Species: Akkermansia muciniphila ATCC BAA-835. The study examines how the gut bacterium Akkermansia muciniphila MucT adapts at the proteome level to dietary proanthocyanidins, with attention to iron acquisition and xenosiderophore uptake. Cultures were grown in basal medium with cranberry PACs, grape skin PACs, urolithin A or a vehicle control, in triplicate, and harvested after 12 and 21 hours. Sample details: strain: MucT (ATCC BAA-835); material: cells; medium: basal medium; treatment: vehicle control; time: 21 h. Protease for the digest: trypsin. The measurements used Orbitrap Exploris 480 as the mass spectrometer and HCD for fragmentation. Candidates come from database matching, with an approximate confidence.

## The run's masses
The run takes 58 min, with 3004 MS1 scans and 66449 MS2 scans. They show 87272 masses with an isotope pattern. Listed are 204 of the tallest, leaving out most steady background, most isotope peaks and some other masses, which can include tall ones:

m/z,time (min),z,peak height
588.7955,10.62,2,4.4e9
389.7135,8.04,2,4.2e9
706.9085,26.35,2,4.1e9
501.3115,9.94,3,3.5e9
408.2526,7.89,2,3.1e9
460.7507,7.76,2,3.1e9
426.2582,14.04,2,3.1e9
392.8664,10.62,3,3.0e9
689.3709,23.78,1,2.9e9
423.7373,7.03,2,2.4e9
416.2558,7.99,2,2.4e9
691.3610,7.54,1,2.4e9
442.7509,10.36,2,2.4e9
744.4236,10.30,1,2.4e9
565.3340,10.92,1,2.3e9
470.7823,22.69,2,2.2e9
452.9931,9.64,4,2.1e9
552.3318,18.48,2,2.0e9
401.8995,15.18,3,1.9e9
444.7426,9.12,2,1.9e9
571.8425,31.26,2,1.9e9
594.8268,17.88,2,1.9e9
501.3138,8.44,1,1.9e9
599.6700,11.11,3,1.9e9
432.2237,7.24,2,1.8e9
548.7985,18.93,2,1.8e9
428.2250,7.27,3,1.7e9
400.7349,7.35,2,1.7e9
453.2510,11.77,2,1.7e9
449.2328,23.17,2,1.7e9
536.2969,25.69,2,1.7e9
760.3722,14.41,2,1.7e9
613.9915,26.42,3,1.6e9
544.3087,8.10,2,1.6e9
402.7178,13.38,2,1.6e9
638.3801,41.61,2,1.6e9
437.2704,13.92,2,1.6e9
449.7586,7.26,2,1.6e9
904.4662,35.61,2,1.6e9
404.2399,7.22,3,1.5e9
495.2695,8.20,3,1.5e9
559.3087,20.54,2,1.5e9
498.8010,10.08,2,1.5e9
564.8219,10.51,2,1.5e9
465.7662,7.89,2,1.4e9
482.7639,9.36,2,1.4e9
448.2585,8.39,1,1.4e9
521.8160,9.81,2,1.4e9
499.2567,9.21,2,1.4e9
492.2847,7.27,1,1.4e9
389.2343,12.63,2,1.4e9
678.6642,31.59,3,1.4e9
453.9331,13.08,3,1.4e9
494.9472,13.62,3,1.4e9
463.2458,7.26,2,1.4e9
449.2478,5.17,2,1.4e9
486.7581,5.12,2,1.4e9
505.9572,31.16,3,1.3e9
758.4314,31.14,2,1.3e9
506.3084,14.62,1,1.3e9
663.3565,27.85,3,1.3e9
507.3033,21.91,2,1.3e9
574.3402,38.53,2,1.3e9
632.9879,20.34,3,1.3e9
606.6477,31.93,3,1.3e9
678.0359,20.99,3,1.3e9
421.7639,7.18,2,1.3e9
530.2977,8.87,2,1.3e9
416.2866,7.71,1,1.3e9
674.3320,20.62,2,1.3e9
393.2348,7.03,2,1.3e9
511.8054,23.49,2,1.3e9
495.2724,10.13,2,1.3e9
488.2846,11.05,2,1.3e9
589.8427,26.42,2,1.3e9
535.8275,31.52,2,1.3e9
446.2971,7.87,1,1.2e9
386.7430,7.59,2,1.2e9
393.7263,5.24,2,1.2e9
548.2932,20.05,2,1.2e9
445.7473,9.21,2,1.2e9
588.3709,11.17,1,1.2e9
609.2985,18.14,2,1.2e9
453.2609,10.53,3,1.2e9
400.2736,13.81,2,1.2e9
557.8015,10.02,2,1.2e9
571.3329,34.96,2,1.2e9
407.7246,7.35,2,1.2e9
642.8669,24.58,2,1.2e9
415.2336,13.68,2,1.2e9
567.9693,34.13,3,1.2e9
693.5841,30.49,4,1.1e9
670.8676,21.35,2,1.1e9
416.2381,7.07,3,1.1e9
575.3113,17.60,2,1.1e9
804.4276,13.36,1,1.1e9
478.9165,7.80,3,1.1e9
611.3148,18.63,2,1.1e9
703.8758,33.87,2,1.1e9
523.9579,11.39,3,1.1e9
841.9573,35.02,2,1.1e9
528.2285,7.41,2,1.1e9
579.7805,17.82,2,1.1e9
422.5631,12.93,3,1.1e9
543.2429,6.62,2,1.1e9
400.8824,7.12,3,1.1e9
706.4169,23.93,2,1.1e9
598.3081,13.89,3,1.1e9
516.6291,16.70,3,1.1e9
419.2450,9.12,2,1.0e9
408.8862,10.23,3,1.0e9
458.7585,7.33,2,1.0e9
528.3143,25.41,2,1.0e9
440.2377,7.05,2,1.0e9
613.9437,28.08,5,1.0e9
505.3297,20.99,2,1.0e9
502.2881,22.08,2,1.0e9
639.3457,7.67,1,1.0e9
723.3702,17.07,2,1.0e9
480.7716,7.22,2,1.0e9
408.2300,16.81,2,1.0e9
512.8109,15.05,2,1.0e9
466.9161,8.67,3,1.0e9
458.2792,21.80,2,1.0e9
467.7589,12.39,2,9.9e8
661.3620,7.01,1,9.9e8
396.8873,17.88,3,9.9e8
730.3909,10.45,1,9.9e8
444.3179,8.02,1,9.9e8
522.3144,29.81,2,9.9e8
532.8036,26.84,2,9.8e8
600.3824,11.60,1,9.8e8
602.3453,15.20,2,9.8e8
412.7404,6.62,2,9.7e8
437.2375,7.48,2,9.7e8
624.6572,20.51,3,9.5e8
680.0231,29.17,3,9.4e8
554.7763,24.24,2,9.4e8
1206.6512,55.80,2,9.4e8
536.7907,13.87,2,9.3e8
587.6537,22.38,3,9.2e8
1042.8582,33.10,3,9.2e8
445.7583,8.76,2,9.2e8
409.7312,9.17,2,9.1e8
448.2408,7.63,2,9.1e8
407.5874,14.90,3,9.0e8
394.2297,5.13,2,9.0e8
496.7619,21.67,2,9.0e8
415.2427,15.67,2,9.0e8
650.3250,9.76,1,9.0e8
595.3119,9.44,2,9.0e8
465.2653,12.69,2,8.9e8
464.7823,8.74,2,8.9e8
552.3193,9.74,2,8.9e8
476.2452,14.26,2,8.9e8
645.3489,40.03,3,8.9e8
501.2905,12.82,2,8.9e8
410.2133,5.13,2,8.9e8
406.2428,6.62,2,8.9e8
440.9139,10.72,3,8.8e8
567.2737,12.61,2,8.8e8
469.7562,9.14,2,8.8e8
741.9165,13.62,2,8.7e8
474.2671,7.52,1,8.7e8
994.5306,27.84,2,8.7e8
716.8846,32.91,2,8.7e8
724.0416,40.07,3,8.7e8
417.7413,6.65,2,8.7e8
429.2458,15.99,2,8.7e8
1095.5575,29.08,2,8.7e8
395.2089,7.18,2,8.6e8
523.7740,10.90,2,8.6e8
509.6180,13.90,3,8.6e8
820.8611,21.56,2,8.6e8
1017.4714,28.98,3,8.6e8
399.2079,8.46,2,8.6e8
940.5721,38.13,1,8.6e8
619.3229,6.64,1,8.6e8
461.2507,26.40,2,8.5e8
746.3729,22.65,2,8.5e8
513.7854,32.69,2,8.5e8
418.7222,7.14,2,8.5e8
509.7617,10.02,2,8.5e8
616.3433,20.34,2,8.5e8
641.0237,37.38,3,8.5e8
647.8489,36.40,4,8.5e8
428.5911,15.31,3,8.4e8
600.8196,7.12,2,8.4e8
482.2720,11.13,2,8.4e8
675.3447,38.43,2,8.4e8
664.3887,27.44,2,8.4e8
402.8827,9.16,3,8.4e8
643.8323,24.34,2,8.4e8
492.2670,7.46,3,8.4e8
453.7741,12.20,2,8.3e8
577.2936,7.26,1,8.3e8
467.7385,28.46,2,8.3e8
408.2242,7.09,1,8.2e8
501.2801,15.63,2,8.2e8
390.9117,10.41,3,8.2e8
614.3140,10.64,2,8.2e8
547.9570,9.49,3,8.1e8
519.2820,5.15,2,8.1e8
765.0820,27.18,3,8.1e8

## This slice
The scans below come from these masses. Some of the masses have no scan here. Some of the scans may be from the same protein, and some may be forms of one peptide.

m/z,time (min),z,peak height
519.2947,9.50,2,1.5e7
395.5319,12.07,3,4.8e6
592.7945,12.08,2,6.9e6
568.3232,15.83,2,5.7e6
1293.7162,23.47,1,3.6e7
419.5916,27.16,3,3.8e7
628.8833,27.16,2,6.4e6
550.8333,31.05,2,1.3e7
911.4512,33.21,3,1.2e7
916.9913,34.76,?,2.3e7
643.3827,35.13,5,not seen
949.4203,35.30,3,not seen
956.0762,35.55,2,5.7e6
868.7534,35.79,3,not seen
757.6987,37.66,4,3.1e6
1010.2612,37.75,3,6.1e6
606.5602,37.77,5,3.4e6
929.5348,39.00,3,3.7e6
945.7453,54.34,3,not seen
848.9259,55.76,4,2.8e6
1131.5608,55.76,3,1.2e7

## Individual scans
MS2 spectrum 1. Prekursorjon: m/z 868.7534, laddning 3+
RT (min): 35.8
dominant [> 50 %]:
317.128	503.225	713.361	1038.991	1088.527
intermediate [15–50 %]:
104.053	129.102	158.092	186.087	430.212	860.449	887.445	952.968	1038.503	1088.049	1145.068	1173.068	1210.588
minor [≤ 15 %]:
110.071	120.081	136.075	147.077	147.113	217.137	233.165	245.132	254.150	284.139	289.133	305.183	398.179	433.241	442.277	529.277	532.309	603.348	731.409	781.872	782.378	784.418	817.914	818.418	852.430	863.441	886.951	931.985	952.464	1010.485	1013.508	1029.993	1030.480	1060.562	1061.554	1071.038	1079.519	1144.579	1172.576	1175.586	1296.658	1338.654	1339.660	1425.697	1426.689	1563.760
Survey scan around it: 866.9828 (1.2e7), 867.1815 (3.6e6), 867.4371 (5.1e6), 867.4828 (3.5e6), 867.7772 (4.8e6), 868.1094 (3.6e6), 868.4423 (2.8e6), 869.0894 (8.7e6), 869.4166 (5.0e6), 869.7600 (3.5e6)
Proposed sequence: NAMLVGDMPIHSYDTVEQAVQSAK, confident, 99%
Ions assigned:
imm(M)	104.053
imm(H)	110.071
y1-H2O	129.102
imm(Y)	136.075
y1	147.113
a2	158.092
b2	186.087
a3	289.133
y3	305.183
b3	317.128
b4	430.212
y4	433.241
b5	529.277
y5	532.309
y6	603.348
y7	731.409
y14²⁺	781.872
y14²⁺ M+1	782.378
y8	860.449
y16²⁺	886.951
y17²⁺	952.464
y19²⁺	1038.503
y10	1060.562
y20-NH3²⁺	1079.519
y21²⁺	1144.579
y11	1175.586
y12	1338.654
y12 M+1	1339.660
y13	1425.697
y13 M+1	1426.689

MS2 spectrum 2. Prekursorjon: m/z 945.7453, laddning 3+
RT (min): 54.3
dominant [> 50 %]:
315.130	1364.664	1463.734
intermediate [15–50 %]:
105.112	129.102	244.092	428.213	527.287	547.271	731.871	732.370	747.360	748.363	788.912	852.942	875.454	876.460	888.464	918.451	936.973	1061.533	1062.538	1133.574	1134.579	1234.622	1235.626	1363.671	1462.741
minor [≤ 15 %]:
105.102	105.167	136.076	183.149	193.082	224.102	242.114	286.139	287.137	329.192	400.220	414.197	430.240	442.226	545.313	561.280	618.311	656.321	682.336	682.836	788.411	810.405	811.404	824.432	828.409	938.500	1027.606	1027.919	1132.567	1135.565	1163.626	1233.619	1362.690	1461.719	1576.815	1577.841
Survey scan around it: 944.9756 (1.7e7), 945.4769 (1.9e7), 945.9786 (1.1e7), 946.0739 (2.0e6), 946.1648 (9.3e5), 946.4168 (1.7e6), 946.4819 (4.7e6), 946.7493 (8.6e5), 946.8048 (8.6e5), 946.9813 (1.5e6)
Proposed sequence: ADVAGSMTAAVKEWMEDCYTEPGSISS, tentative, 60%; else something unlisted, tentative, 40%
Ions assigned:
imm(Y)	136.076
y2	193.082
b3	286.139
b5	414.197
y6	547.271
Probable second peptide in the scan: DAGAIVETAWKWMTGPR, 2+, precursor 944.97. Ions: b3 244.092, b4 315.130, y3 329.192, b5 428.213, y4 430.240, y5 561.280, b7 656.321, y6 747.360, b9 828.409, y7 875.454, y8 1061.533, y9 1132.567, y10 1233.619

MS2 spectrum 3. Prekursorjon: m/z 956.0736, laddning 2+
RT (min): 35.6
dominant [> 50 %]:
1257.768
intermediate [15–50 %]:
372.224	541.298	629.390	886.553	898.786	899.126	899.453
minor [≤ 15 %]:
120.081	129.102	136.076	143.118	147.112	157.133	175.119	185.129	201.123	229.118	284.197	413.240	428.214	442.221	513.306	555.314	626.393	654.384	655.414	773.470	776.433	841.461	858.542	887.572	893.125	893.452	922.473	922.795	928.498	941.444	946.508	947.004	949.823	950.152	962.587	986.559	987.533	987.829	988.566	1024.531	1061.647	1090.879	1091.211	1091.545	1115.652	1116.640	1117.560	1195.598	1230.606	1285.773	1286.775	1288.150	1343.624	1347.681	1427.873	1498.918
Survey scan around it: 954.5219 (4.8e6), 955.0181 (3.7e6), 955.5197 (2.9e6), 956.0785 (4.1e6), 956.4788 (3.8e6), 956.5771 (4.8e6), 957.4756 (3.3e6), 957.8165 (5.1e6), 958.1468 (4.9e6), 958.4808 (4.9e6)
Proposed sequence: AIVEAGIPVVGHIGLLPQK, confident, 99%
Ions assigned:
y1-H2O	129.102
y1	147.112
a2	157.133
b2	185.129
internal VE-CO	201.123
internal VE	229.118
b3	284.197
y3	372.224
b4	413.240
a6	513.306
b6	541.298
y12²⁺	629.390
b7	654.384
y6	655.414
y9	962.587
y10	1061.647
y12	1257.768
y14	1427.873
y15	1498.918

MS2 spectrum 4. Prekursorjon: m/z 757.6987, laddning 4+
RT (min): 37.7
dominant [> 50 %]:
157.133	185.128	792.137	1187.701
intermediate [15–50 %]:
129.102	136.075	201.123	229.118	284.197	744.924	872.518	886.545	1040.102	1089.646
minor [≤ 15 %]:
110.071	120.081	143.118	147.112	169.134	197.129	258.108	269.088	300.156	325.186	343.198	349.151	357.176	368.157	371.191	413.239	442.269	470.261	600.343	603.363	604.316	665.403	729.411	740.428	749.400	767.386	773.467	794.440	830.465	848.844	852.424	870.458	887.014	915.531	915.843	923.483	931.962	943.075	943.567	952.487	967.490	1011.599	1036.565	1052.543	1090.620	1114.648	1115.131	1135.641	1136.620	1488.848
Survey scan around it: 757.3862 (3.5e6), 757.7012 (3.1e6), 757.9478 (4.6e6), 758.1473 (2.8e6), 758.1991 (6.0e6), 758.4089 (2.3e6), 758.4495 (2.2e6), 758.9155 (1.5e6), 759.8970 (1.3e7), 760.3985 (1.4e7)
Against scan 3, the neutral mass is about 1116.63 Da heavier. The peaks in common include that scan's b2, b3, b4 and y1. Shifted by that mass, divided by the ion's charge: that scan's y3 to 1488.848 (y13 here), y12²⁺ to 1187.701 (y22²⁺ here).
Proposed sequence: AIVEAGIPVVGHIGLLPQKVLEEGGYKIK, confident, 99%
Ions assigned:
imm(H)	110.071
y1-H2O	129.102
imm(Y)	136.075
y1	147.112
a2	157.133
internal PV-CO	169.134
b2	185.128
internal PV	197.129
internal VE-CO	201.123
internal VE	229.118
internal EAG	258.108
b3	284.197
internal VEA	300.156
internal VEAG	357.176
internal EAGI	371.191
b4	413.239
internal PVVGHI	603.363
y6	665.403
y13²⁺	744.924
y22³⁺	792.137
y7	794.440
y24³⁺	848.844
y25³⁺	872.518
y26³⁺	915.531
y8	923.483
y17²⁺	943.075
y18²⁺	1011.599
y9	1036.565
y19²⁺	1040.102
y20²⁺	1089.646
y10	1135.641
y22²⁺	1187.701
y13	1488.848

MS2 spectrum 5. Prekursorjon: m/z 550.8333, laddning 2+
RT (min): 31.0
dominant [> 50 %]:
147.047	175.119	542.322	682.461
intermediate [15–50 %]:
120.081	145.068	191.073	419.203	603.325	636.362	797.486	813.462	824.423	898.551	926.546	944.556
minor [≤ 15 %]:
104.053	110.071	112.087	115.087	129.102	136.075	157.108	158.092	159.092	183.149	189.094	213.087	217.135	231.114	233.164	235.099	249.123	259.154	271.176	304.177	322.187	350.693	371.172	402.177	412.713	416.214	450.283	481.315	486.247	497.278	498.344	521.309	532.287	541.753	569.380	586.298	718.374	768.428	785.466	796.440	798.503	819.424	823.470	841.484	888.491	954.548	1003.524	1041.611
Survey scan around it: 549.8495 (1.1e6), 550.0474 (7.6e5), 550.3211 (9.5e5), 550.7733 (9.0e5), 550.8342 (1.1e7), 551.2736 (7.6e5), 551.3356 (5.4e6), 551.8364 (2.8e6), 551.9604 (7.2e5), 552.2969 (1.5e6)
Proposed sequence: RFDLAPILR, confident, 99%
Ions assigned:
imm(R-NH3)	112.087
imm(F)	120.081
y1-H2O	157.108
y1-NH3	158.092
y1	175.119
y2-NH3	271.176
b2	304.177
b6²⁺	350.693
b3-NH3	402.177
b3	419.203
y4-NH3	481.315
y4	498.344
b4	532.287
p-NH3²⁺	542.322
y5	569.380
b5-NH3	586.298
b5	603.325
y6	682.461
a7	785.466
b7-NH3	796.440
y7	797.486
b7	813.462
a8	898.551
b8	926.546
y8	944.556

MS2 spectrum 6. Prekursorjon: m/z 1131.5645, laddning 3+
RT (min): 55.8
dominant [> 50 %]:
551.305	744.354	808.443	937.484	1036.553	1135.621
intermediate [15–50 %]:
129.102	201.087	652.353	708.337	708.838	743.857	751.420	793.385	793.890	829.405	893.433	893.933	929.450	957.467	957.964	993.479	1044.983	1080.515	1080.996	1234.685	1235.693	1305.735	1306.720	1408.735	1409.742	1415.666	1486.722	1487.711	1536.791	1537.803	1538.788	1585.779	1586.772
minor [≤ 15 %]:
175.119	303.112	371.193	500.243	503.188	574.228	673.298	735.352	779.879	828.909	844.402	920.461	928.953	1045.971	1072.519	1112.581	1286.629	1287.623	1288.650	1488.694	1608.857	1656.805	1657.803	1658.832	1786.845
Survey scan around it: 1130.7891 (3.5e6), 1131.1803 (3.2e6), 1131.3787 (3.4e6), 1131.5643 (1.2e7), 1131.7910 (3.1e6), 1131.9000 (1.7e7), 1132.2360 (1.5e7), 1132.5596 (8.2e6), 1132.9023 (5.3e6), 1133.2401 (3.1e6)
Proposed sequence: SSAEEEALVRDVEAVAEAGACAVVVEGVTPHAAR, confident, 99%
Ions assigned:
y1	175.119
internal AE	201.087
internal AGAC	303.112
internal EAVA	371.193
internal RDVE	500.243
y5	551.305
y6	652.353
b13²⁺	708.337
b13²⁺ M+1	708.838
b14-NH3²⁺	735.352
b14²⁺	743.857
b14²⁺ M+1	744.354
y7	751.420
b15²⁺	793.385
b15²⁺ M+1	793.890
y8	808.443
b16²⁺	828.909
b16²⁺ M+1	829.405
b17²⁺	893.433
b17²⁺ M+1	893.933
y9-NH3	920.461
b18²⁺	928.953
y9	937.484
b19²⁺	957.467
b19²⁺ M+1	957.964
y10	1036.553
b10	1072.519
y11	1135.621
y12	1234.685
y12 M+1	1235.693
b12	1286.629
b12 M+1	1287.623
y26²⁺	1288.650
y13	1305.735
y14	1408.735
y14 M+1	1409.742
b13	1415.666
b14	1486.722
y16	1536.791
y16 M+1	1537.803
b15	1585.779
b15 M+1	1586.772
b16	1656.805
b16 M+1	1657.803

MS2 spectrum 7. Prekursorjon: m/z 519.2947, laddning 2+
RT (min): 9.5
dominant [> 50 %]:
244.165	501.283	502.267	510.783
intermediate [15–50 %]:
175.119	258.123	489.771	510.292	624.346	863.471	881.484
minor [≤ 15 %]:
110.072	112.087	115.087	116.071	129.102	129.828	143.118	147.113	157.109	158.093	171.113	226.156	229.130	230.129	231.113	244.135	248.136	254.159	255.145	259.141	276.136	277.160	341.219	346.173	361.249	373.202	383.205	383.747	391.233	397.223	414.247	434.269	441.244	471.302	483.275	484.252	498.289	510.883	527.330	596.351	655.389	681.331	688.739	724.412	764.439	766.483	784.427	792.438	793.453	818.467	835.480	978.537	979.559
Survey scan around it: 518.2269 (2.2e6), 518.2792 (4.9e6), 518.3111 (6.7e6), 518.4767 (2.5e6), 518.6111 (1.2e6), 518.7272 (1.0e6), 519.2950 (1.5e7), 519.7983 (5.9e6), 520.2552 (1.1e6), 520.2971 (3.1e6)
Proposed sequence: RPEQLPAAR, confident, 99%
Ions assigned:
imm(R-NH3)	112.087
y1-H2O	157.109
y1-NH3	158.093
y1	175.119
y2-NH3	229.130
b2	254.159
b3	383.205
y4-NH3	397.223
y4	414.247
y8²⁺	441.244
p-H2O²⁺	510.292
p-NH3²⁺	510.783
y5	527.330
a5	596.351
b5	624.346
y6	655.389
a7	764.439
y7	784.427
b7	792.438
a8	835.480
b8	863.471
y8	881.484

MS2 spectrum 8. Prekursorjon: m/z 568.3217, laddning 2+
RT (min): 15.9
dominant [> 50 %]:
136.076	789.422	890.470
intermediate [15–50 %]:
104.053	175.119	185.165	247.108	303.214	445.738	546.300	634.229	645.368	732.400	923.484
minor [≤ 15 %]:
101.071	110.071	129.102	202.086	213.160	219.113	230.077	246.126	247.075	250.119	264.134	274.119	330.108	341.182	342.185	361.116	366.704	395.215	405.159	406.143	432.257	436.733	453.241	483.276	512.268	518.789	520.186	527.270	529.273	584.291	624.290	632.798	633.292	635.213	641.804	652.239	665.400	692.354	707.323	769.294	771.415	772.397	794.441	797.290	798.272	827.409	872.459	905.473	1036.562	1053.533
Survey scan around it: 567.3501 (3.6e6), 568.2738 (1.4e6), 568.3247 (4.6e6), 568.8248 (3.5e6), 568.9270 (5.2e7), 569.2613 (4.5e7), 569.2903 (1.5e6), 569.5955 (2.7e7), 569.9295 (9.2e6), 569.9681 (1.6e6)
Against scan 4, this peptide measures about 1892.14 Da lighter. Shared peaks include that scan's y6, y7, y8 and y9.
Proposed sequence: VLEEGGYKIK, leaning, 75%; else something unlisted, doubtful, 25%
Ions assigned:
y1-H2O	129.102
imm(Y)	136.076
a2	185.165
b2	213.160
y9²⁺	518.789
y6	665.400
y7	794.441
y8-H2O	905.473
y8	923.484
y9	1036.562
Probable second peptide in the scan: QYMDNYTGSVNEKR, 3+, precursor 568.93. Ions: y1 175.119, y2 303.214, y3 432.257, y4 546.300, y5 645.368, b5 652.239, y6 732.400, y7 789.422, y8 890.470, y9 1053.533

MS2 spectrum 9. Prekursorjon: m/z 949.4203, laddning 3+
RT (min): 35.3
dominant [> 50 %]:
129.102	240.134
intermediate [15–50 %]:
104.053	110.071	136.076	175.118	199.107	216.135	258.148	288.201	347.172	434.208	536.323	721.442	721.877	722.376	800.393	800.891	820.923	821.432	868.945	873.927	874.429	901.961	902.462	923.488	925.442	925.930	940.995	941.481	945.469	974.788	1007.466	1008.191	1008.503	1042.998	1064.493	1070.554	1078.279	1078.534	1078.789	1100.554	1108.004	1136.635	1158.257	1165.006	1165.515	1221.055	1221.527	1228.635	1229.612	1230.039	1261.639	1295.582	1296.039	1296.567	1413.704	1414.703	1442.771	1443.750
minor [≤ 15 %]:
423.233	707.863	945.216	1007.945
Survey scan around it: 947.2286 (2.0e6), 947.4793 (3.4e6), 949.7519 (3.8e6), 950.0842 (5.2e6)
Proposed sequence: GTVMEDSNYCFGEGGAGTFSDGKLFTR, confident, 99%
Ions assigned:
imm(M)	104.053
imm(Y)	136.076
y1	175.118
b3-H2O	240.134
b3	258.148
y3	423.233
y4	536.323
y6	721.442
y16²⁺	800.393
y16²⁺ M+1	800.891
y17²⁺	873.927
y17²⁺ M+1	874.429
y8	923.488
y18²⁺	925.442
y9	1070.554
y22²⁺	1165.006
y22²⁺ M+1	1165.515
y11	1228.635
y14	1413.704
y14 M+1	1414.703

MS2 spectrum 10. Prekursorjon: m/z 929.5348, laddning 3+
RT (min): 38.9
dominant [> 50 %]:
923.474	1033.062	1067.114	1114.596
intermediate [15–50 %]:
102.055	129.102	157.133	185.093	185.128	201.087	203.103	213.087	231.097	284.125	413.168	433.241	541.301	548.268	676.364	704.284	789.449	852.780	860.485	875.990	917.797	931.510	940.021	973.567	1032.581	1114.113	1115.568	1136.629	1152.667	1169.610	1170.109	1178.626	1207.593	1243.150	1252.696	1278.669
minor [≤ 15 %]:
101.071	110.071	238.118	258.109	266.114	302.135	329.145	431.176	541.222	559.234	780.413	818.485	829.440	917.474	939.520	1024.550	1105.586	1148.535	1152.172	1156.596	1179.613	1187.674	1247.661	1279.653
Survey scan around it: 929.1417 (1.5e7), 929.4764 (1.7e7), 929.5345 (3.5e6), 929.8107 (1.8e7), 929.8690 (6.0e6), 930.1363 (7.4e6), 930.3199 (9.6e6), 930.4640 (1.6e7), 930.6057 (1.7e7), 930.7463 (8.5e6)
Compared with scan 4, the neutral mass is about 241.18 Da lighter. Recurring here: scan 4's b2. Shifted by that mass, divided by the ion's charge: that scan's y13 to 1247.661 (y11 here), y22²⁺ to 1067.114 (y20²⁺ here).
Proposed sequence: AIVEAGIPVVGHIGLLPQKVLEEGGYK, tentative, 60%; else something unlisted, tentative, 40%
Ions assigned:
imm(Q)	101.071
imm(E)	102.055
imm(H)	110.071
y1-H2O	129.102
a2	157.133
b2	185.128
b6	541.301
y20²⁺	1067.114
y22²⁺	1152.172
y22²⁺ M+1	1152.667
y23²⁺	1187.674
y11	1247.661
Probable second peptide in the scan: ETAEQYWQDLEKKYLALKDGTQK, 3+, precursor 929.14. Ions: b2 231.097, b3 302.135, b4 431.176, y4 433.241, y5 548.268, b5 559.234, y6 676.364, y7 789.449, y8 860.485, y9 973.567, y10 1136.629

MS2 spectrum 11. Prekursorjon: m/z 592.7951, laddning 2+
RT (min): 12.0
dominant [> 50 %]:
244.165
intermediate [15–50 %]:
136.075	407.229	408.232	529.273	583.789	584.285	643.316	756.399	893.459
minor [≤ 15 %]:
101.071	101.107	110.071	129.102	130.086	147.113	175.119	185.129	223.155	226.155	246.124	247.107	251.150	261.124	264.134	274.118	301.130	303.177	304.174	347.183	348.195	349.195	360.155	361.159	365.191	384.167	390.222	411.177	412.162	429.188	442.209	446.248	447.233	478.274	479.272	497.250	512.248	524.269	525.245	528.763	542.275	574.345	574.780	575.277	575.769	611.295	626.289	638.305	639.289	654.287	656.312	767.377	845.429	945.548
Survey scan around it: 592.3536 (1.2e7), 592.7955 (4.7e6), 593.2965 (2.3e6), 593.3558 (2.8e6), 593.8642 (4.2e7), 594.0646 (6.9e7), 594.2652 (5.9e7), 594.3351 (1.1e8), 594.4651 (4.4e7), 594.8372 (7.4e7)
Proposed sequence: QYHLNPEQR, confident, 99%
Ions assigned:
a1	101.071
imm(H)	110.071
imm(Y)	136.075
y1	175.119
internal HL-CO	223.155
internal HL	251.150
a2	264.134
b2-H2O	274.118
internal YH	301.130
y2	303.177
internal HLN	365.191
b3-H2O	411.177
b3-NH3	412.162
b3	429.188
y7²⁺	447.233
y4-NH3	512.248
b4-NH3	525.245
y8²⁺	528.763
y4	529.273
b4	542.275
p-H2O²⁺	583.789
p-NH3²⁺	584.285
y5-NH3	626.289
b5-H2O	638.305
b5-NH3	639.289
y5	643.316
b5	656.312
y6	756.399
y7	893.459

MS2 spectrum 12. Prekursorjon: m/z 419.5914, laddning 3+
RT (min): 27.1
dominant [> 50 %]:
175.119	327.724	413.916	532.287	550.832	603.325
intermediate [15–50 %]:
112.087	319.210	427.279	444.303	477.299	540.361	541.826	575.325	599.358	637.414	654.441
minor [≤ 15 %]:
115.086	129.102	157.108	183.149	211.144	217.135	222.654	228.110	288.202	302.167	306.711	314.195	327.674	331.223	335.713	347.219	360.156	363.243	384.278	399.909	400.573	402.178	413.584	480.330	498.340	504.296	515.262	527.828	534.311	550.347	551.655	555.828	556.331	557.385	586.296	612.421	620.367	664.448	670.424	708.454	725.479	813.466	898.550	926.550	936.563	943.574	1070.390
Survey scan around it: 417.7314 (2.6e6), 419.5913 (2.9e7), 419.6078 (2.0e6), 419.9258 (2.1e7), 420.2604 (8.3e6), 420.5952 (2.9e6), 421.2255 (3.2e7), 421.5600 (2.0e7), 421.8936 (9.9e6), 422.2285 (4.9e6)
Against scan 5, the neutral mass is about 156.10 Da heavier. Shared peaks include scan 5's b4, b5, b7, b8 and y1. Shifted by that mass: that scan's y4 to 654.441 (y5 here), y5 to 725.479 (y6 here).
Proposed sequence: RFDLAPILRR, confident, 99%
Ions assigned:
imm(R-NH3)	112.087
y1-H2O	157.108
y1	175.119
internal PI-CO	183.149
internal PI	211.144
y3²⁺	222.654
b5²⁺	302.167
y2-NH3	314.195
y5-NH3²⁺	319.210
y5²⁺	327.724
y2	331.223
y6²⁺	363.243
b3-NH3	402.178
p-H2O³⁺	413.584
p-NH3³⁺	413.916
y3-NH3	427.279
y3	444.303
y8²⁺	477.299
internal PILR	480.330
a4	504.296
b4-NH3	515.262
b4	532.287
y4-NH3	540.361
b9²⁺	541.826
y9²⁺	550.832
y4	557.385
b5-NH3	586.296
b5	603.325
y5-NH3	637.414
y5	654.441
y6-NH3	708.454
y6	725.479
b7	813.466
a8	898.550
b8	926.550
y8-NH3	936.563

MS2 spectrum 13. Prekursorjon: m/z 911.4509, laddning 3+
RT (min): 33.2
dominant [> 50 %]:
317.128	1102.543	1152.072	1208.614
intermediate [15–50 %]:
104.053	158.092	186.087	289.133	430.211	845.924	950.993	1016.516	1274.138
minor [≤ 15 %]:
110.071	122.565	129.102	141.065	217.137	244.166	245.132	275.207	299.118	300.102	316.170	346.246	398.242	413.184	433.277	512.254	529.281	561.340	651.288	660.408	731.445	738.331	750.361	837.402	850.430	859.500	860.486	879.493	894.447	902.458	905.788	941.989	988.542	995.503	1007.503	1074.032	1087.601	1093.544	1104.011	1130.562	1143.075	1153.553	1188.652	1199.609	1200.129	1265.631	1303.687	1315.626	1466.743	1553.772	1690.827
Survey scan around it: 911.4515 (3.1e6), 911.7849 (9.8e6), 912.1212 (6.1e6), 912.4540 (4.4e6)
Relative to scan 1, the neutral mass is about 128.09 Da heavier. The peaks in common include scan 1's b2, b3, b4 and b5. Shifted by that mass: that scan's y1 to 275.207 (y2 here), y3 to 433.277 (y4 here), y4 to 561.340 (y5 here), y5 to 660.408 (y6 here), y6 to 731.445 (y7 here).
Proposed sequence: NAMLVGDMPIHSYDTVEQAVQSAKK, confident, 99%
Ions assigned:
imm(M)	104.053
imm(H)	110.071
y1-H2O	129.102
a2	158.092
b2	186.087
internal ML-CO	217.137
internal ML	245.132
y2	275.207
a3	289.133
b3-H2O	299.118
b3-NH3	300.102
internal AML	316.170
b3	317.128
y3	346.246
b4-NH3	413.184
b4	430.211
y4	433.277
b5-NH3	512.254
b5	529.281
y5	561.340
y6	660.408
y7	731.445
y15-NH3²⁺	837.402
y15²⁺	845.924
y8	859.500
y16²⁺	902.458
y17-H2O²⁺	941.989
y17²⁺	950.993
y9	988.542
y18-H2O²⁺	1007.503
y18²⁺	1016.516
y19²⁺	1074.032
y10	1087.601
y20-H2O²⁺	1093.544
y20²⁺	1102.543
y21-H2O²⁺	1143.075
y21²⁺	1152.072
y11	1188.652
y22-H2O²⁺	1199.609
y22²⁺	1208.614
y23-NH3²⁺	1265.631
y23²⁺	1274.138
y12	1303.687
y13	1466.743
y14	1553.772
y15	1690.827

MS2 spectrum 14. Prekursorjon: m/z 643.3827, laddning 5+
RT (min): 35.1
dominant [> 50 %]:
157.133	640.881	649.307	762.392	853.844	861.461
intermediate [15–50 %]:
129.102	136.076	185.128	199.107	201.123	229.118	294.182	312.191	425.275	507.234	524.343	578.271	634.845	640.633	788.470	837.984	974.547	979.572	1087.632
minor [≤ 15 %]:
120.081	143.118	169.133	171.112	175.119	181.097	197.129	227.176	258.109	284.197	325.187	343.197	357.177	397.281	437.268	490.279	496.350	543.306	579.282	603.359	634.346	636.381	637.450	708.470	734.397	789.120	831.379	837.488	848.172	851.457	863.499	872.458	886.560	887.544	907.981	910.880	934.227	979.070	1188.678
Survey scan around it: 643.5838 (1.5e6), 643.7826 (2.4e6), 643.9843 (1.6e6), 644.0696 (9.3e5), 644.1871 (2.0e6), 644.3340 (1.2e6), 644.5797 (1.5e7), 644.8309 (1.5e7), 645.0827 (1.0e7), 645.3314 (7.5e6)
Compared with scan 4, this peptide measures about 185.11 Da heavier. Shared peaks include scan 4's b2 and b3. Shifted by that mass, divided by the ion's charge: scan 4's y7 to 979.572 (y9 here), y13²⁺ to 837.488 (y15²⁺ here), y22³⁺ to 853.844 (y24³⁺ here), y25³⁺ to 934.227 (y27³⁺ here).
Proposed sequence: AIVEAGIPVVGHIGLLPQKVLEEGGYKIKGK, fairly confident, 90%
Ions assigned:
y1-H2O	129.102
imm(Y)	136.076
a2	157.133
b2	185.128
internal EAG	258.109
b3	284.197
internal VEAG	357.177
internal IGLL	397.281
y9²⁺	490.279
b7-H2O	636.381
b23³⁺	788.470
y15²⁺	837.488
y15²⁺ M+1	837.984
y24³⁺	853.844
y27³⁺	934.227
y18²⁺	979.070
y9	979.572

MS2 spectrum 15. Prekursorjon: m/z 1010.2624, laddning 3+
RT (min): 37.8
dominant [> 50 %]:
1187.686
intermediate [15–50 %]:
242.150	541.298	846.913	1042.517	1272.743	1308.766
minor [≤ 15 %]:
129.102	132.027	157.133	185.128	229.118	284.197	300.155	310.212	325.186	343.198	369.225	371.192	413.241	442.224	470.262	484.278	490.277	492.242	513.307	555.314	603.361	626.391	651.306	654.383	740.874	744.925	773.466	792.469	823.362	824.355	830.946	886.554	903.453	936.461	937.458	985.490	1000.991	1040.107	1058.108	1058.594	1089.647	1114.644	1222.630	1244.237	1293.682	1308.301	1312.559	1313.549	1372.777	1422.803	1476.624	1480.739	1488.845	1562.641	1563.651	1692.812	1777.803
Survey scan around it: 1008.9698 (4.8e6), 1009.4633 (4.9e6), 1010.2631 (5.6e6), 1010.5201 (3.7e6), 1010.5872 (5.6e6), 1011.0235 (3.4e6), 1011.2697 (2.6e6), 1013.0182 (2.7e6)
Proposed sequence: AIVEAGIPVVGHIGLLPQKVLEEGGYKIK as its M+1 isotope, fairly confident, 90%
Ions assigned:
y1-H2O	129.102
a2	157.133
b2	185.128
internal VE	229.118
internal AGI	242.150
b3	284.197
internal VEA	300.155
internal IPV	310.212
internal EAGI	371.192
b4	413.241
b5	484.278
internal PVVGH	490.277
a6	513.307
b6	541.298
internal PVVGHI	603.361
a7	626.391
b7	654.383
y13²⁺	744.925
y14-H2O²⁺	792.469
y19²⁺	1040.107
y20²⁺	1089.647
y22²⁺	1187.686
y23²⁺	1244.237
y24²⁺	1272.743
y26²⁺	1372.777
y13	1488.845

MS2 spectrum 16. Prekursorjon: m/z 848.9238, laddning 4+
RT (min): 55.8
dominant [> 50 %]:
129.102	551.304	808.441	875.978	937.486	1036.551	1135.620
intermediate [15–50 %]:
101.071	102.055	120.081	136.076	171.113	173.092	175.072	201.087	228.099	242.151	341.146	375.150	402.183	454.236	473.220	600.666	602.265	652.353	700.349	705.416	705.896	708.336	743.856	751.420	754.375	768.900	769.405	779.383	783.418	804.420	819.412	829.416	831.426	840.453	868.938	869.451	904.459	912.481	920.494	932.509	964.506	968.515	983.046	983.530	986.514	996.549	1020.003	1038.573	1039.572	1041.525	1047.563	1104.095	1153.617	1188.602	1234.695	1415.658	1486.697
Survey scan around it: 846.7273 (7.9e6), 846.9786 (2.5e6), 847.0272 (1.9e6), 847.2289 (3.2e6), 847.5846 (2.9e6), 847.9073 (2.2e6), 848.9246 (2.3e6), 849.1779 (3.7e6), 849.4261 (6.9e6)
Same neutral mass as scan 6, in a different charge state and at about the same time. Shared peaks include that scan's y5, y6, y7, y8, y9, y10, y11 and y12.
Proposed sequence: SSAEEEALVRDVEAVAEAGACAVVVEGVTPHAAR, fairly confident, 90%
Ions assigned:
imm(E)	102.055
internal AV	171.113
internal AE-CO	173.092
b2	175.072
internal AE	201.087
b3-H2O	228.099
internal AVA	242.151
b4	375.150
y5	551.304
y6	652.353
b13²⁺	708.336
b14²⁺	743.856
y7	751.420
y16²⁺	768.900
y16²⁺ M+1	769.405
y17²⁺	804.420
y8	808.441
y18²⁺	868.938
y19²⁺	904.459
y9	937.486
y10	1036.551
y11	1135.620
y12	1234.695
b13	1415.658
b14	1486.697

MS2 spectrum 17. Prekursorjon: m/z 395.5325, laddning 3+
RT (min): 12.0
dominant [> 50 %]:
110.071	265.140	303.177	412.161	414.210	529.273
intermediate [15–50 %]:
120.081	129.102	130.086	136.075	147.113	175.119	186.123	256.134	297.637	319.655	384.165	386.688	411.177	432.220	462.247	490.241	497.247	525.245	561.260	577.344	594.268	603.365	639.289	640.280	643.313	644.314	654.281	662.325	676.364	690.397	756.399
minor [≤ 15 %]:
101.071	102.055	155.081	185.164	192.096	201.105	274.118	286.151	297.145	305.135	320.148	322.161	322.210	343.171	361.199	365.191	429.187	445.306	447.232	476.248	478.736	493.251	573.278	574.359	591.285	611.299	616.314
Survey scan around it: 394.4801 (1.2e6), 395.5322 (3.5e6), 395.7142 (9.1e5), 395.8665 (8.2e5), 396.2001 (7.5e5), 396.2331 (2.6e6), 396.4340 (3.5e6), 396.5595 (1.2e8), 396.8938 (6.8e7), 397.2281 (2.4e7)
Same neutral mass as scan 11, at another charge and at about the same time. The peaks in common include scan 11's b3, y1, y2, y4, y5, y6 and y7²⁺.
Proposed sequence: QYHLNPEQR, confident, 99%
Ions assigned:
a1	101.071
imm(E)	102.055
imm(H)	110.071
imm(Y)	136.075
y1	175.119
y4-H2O²⁺	256.134
y4²⁺	265.140
b2-H2O	274.118
y2-NH3	286.151
y2	303.177
b5-H2O²⁺	319.655
b5-NH3²⁺	320.148
y5²⁺	322.161
internal HLN	365.191
b3-H2O	411.177
b3-NH3	412.161
y3-H2O	414.210
b3	429.187
y3	432.220
y7²⁺	447.232
internal HLNP	462.247
b4-NH3	525.245
y4	529.273
b5-NH3	639.289
y5	643.313
y6	756.399

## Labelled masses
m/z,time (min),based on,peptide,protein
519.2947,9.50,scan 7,RPEQLPAAR,FAD dependent oxidoreductase (B2ULR7)
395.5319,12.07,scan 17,QYHLNPEQR,FAD dependent oxidoreductase (B2ULR7)
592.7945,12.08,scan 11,QYHLNPEQR,FAD dependent oxidoreductase (B2ULR7)
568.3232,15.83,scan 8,VLEEGGYKIK (uncertain),"panB, if the peptide is right"
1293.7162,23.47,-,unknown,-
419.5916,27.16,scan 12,RFDLAPILRR,FAD dependent oxidoreductase (B2ULR7)
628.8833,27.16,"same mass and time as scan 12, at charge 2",RFDLAPILRR,FAD dependent oxidoreductase (B2ULR7)
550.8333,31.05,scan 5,RFDLAPILR,FAD dependent oxidoreductase (B2ULR7)
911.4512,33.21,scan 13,NAMLVGDMPIHSYDTVEQAVQSAKK,panB
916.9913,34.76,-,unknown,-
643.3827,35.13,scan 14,AIVEAGIPVVGHIGLLPQKVLEEGGYKIKGK,panB
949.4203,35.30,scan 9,GTVMEDSNYCFGEGGAGTFSDGKLFTR,FAD dependent oxidoreductase (B2ULR7)
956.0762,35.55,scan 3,AIVEAGIPVVGHIGLLPQK,panB
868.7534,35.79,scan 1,NAMLVGDMPIHSYDTVEQAVQSAK,panB
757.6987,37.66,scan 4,AIVEAGIPVVGHIGLLPQKVLEEGGYKIK,panB
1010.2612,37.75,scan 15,AIVEAGIPVVGHIGLLPQKVLEEGGYKIK as its M+1 isotope,panB
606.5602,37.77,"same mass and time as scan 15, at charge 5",AIVEAGIPVVGHIGLLPQKVLEEGGYKIK as its M+1 isotope,panB
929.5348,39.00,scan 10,AIVEAGIPVVGHIGLLPQKVLEEGGYK (uncertain),"panB, if the peptide is right"
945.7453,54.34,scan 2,ADVAGSMTAAVKEWMEDCYTEPGSISS (uncertain),"panB, if the peptide is right"
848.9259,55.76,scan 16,SSAEEEALVRDVEAVAEAGACAVVVEGVTPHAAR,panB
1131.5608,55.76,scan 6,SSAEEEALVRDVEAVAEAGACAVVVEGVTPHAAR,panB

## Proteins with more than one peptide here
- Scans 1, 3, 4, 6, 13, 14, 15 and 16: 6 peptides of 3-methyl-2-oxobutanoate hydroxymethyltransferase (panB, B2UME9). These scans cover residues 79-103 and 126-190 of its 262 residues. Scans 2, 8 and 10 may belong here too.
- Scans 5, 7, 9, 11, 12 and 17: 5 peptides of FAD dependent oxidoreductase (Amuc_0116, B2ULR7). These scans cover residues 126-162 and 294-311 of its 530 residues.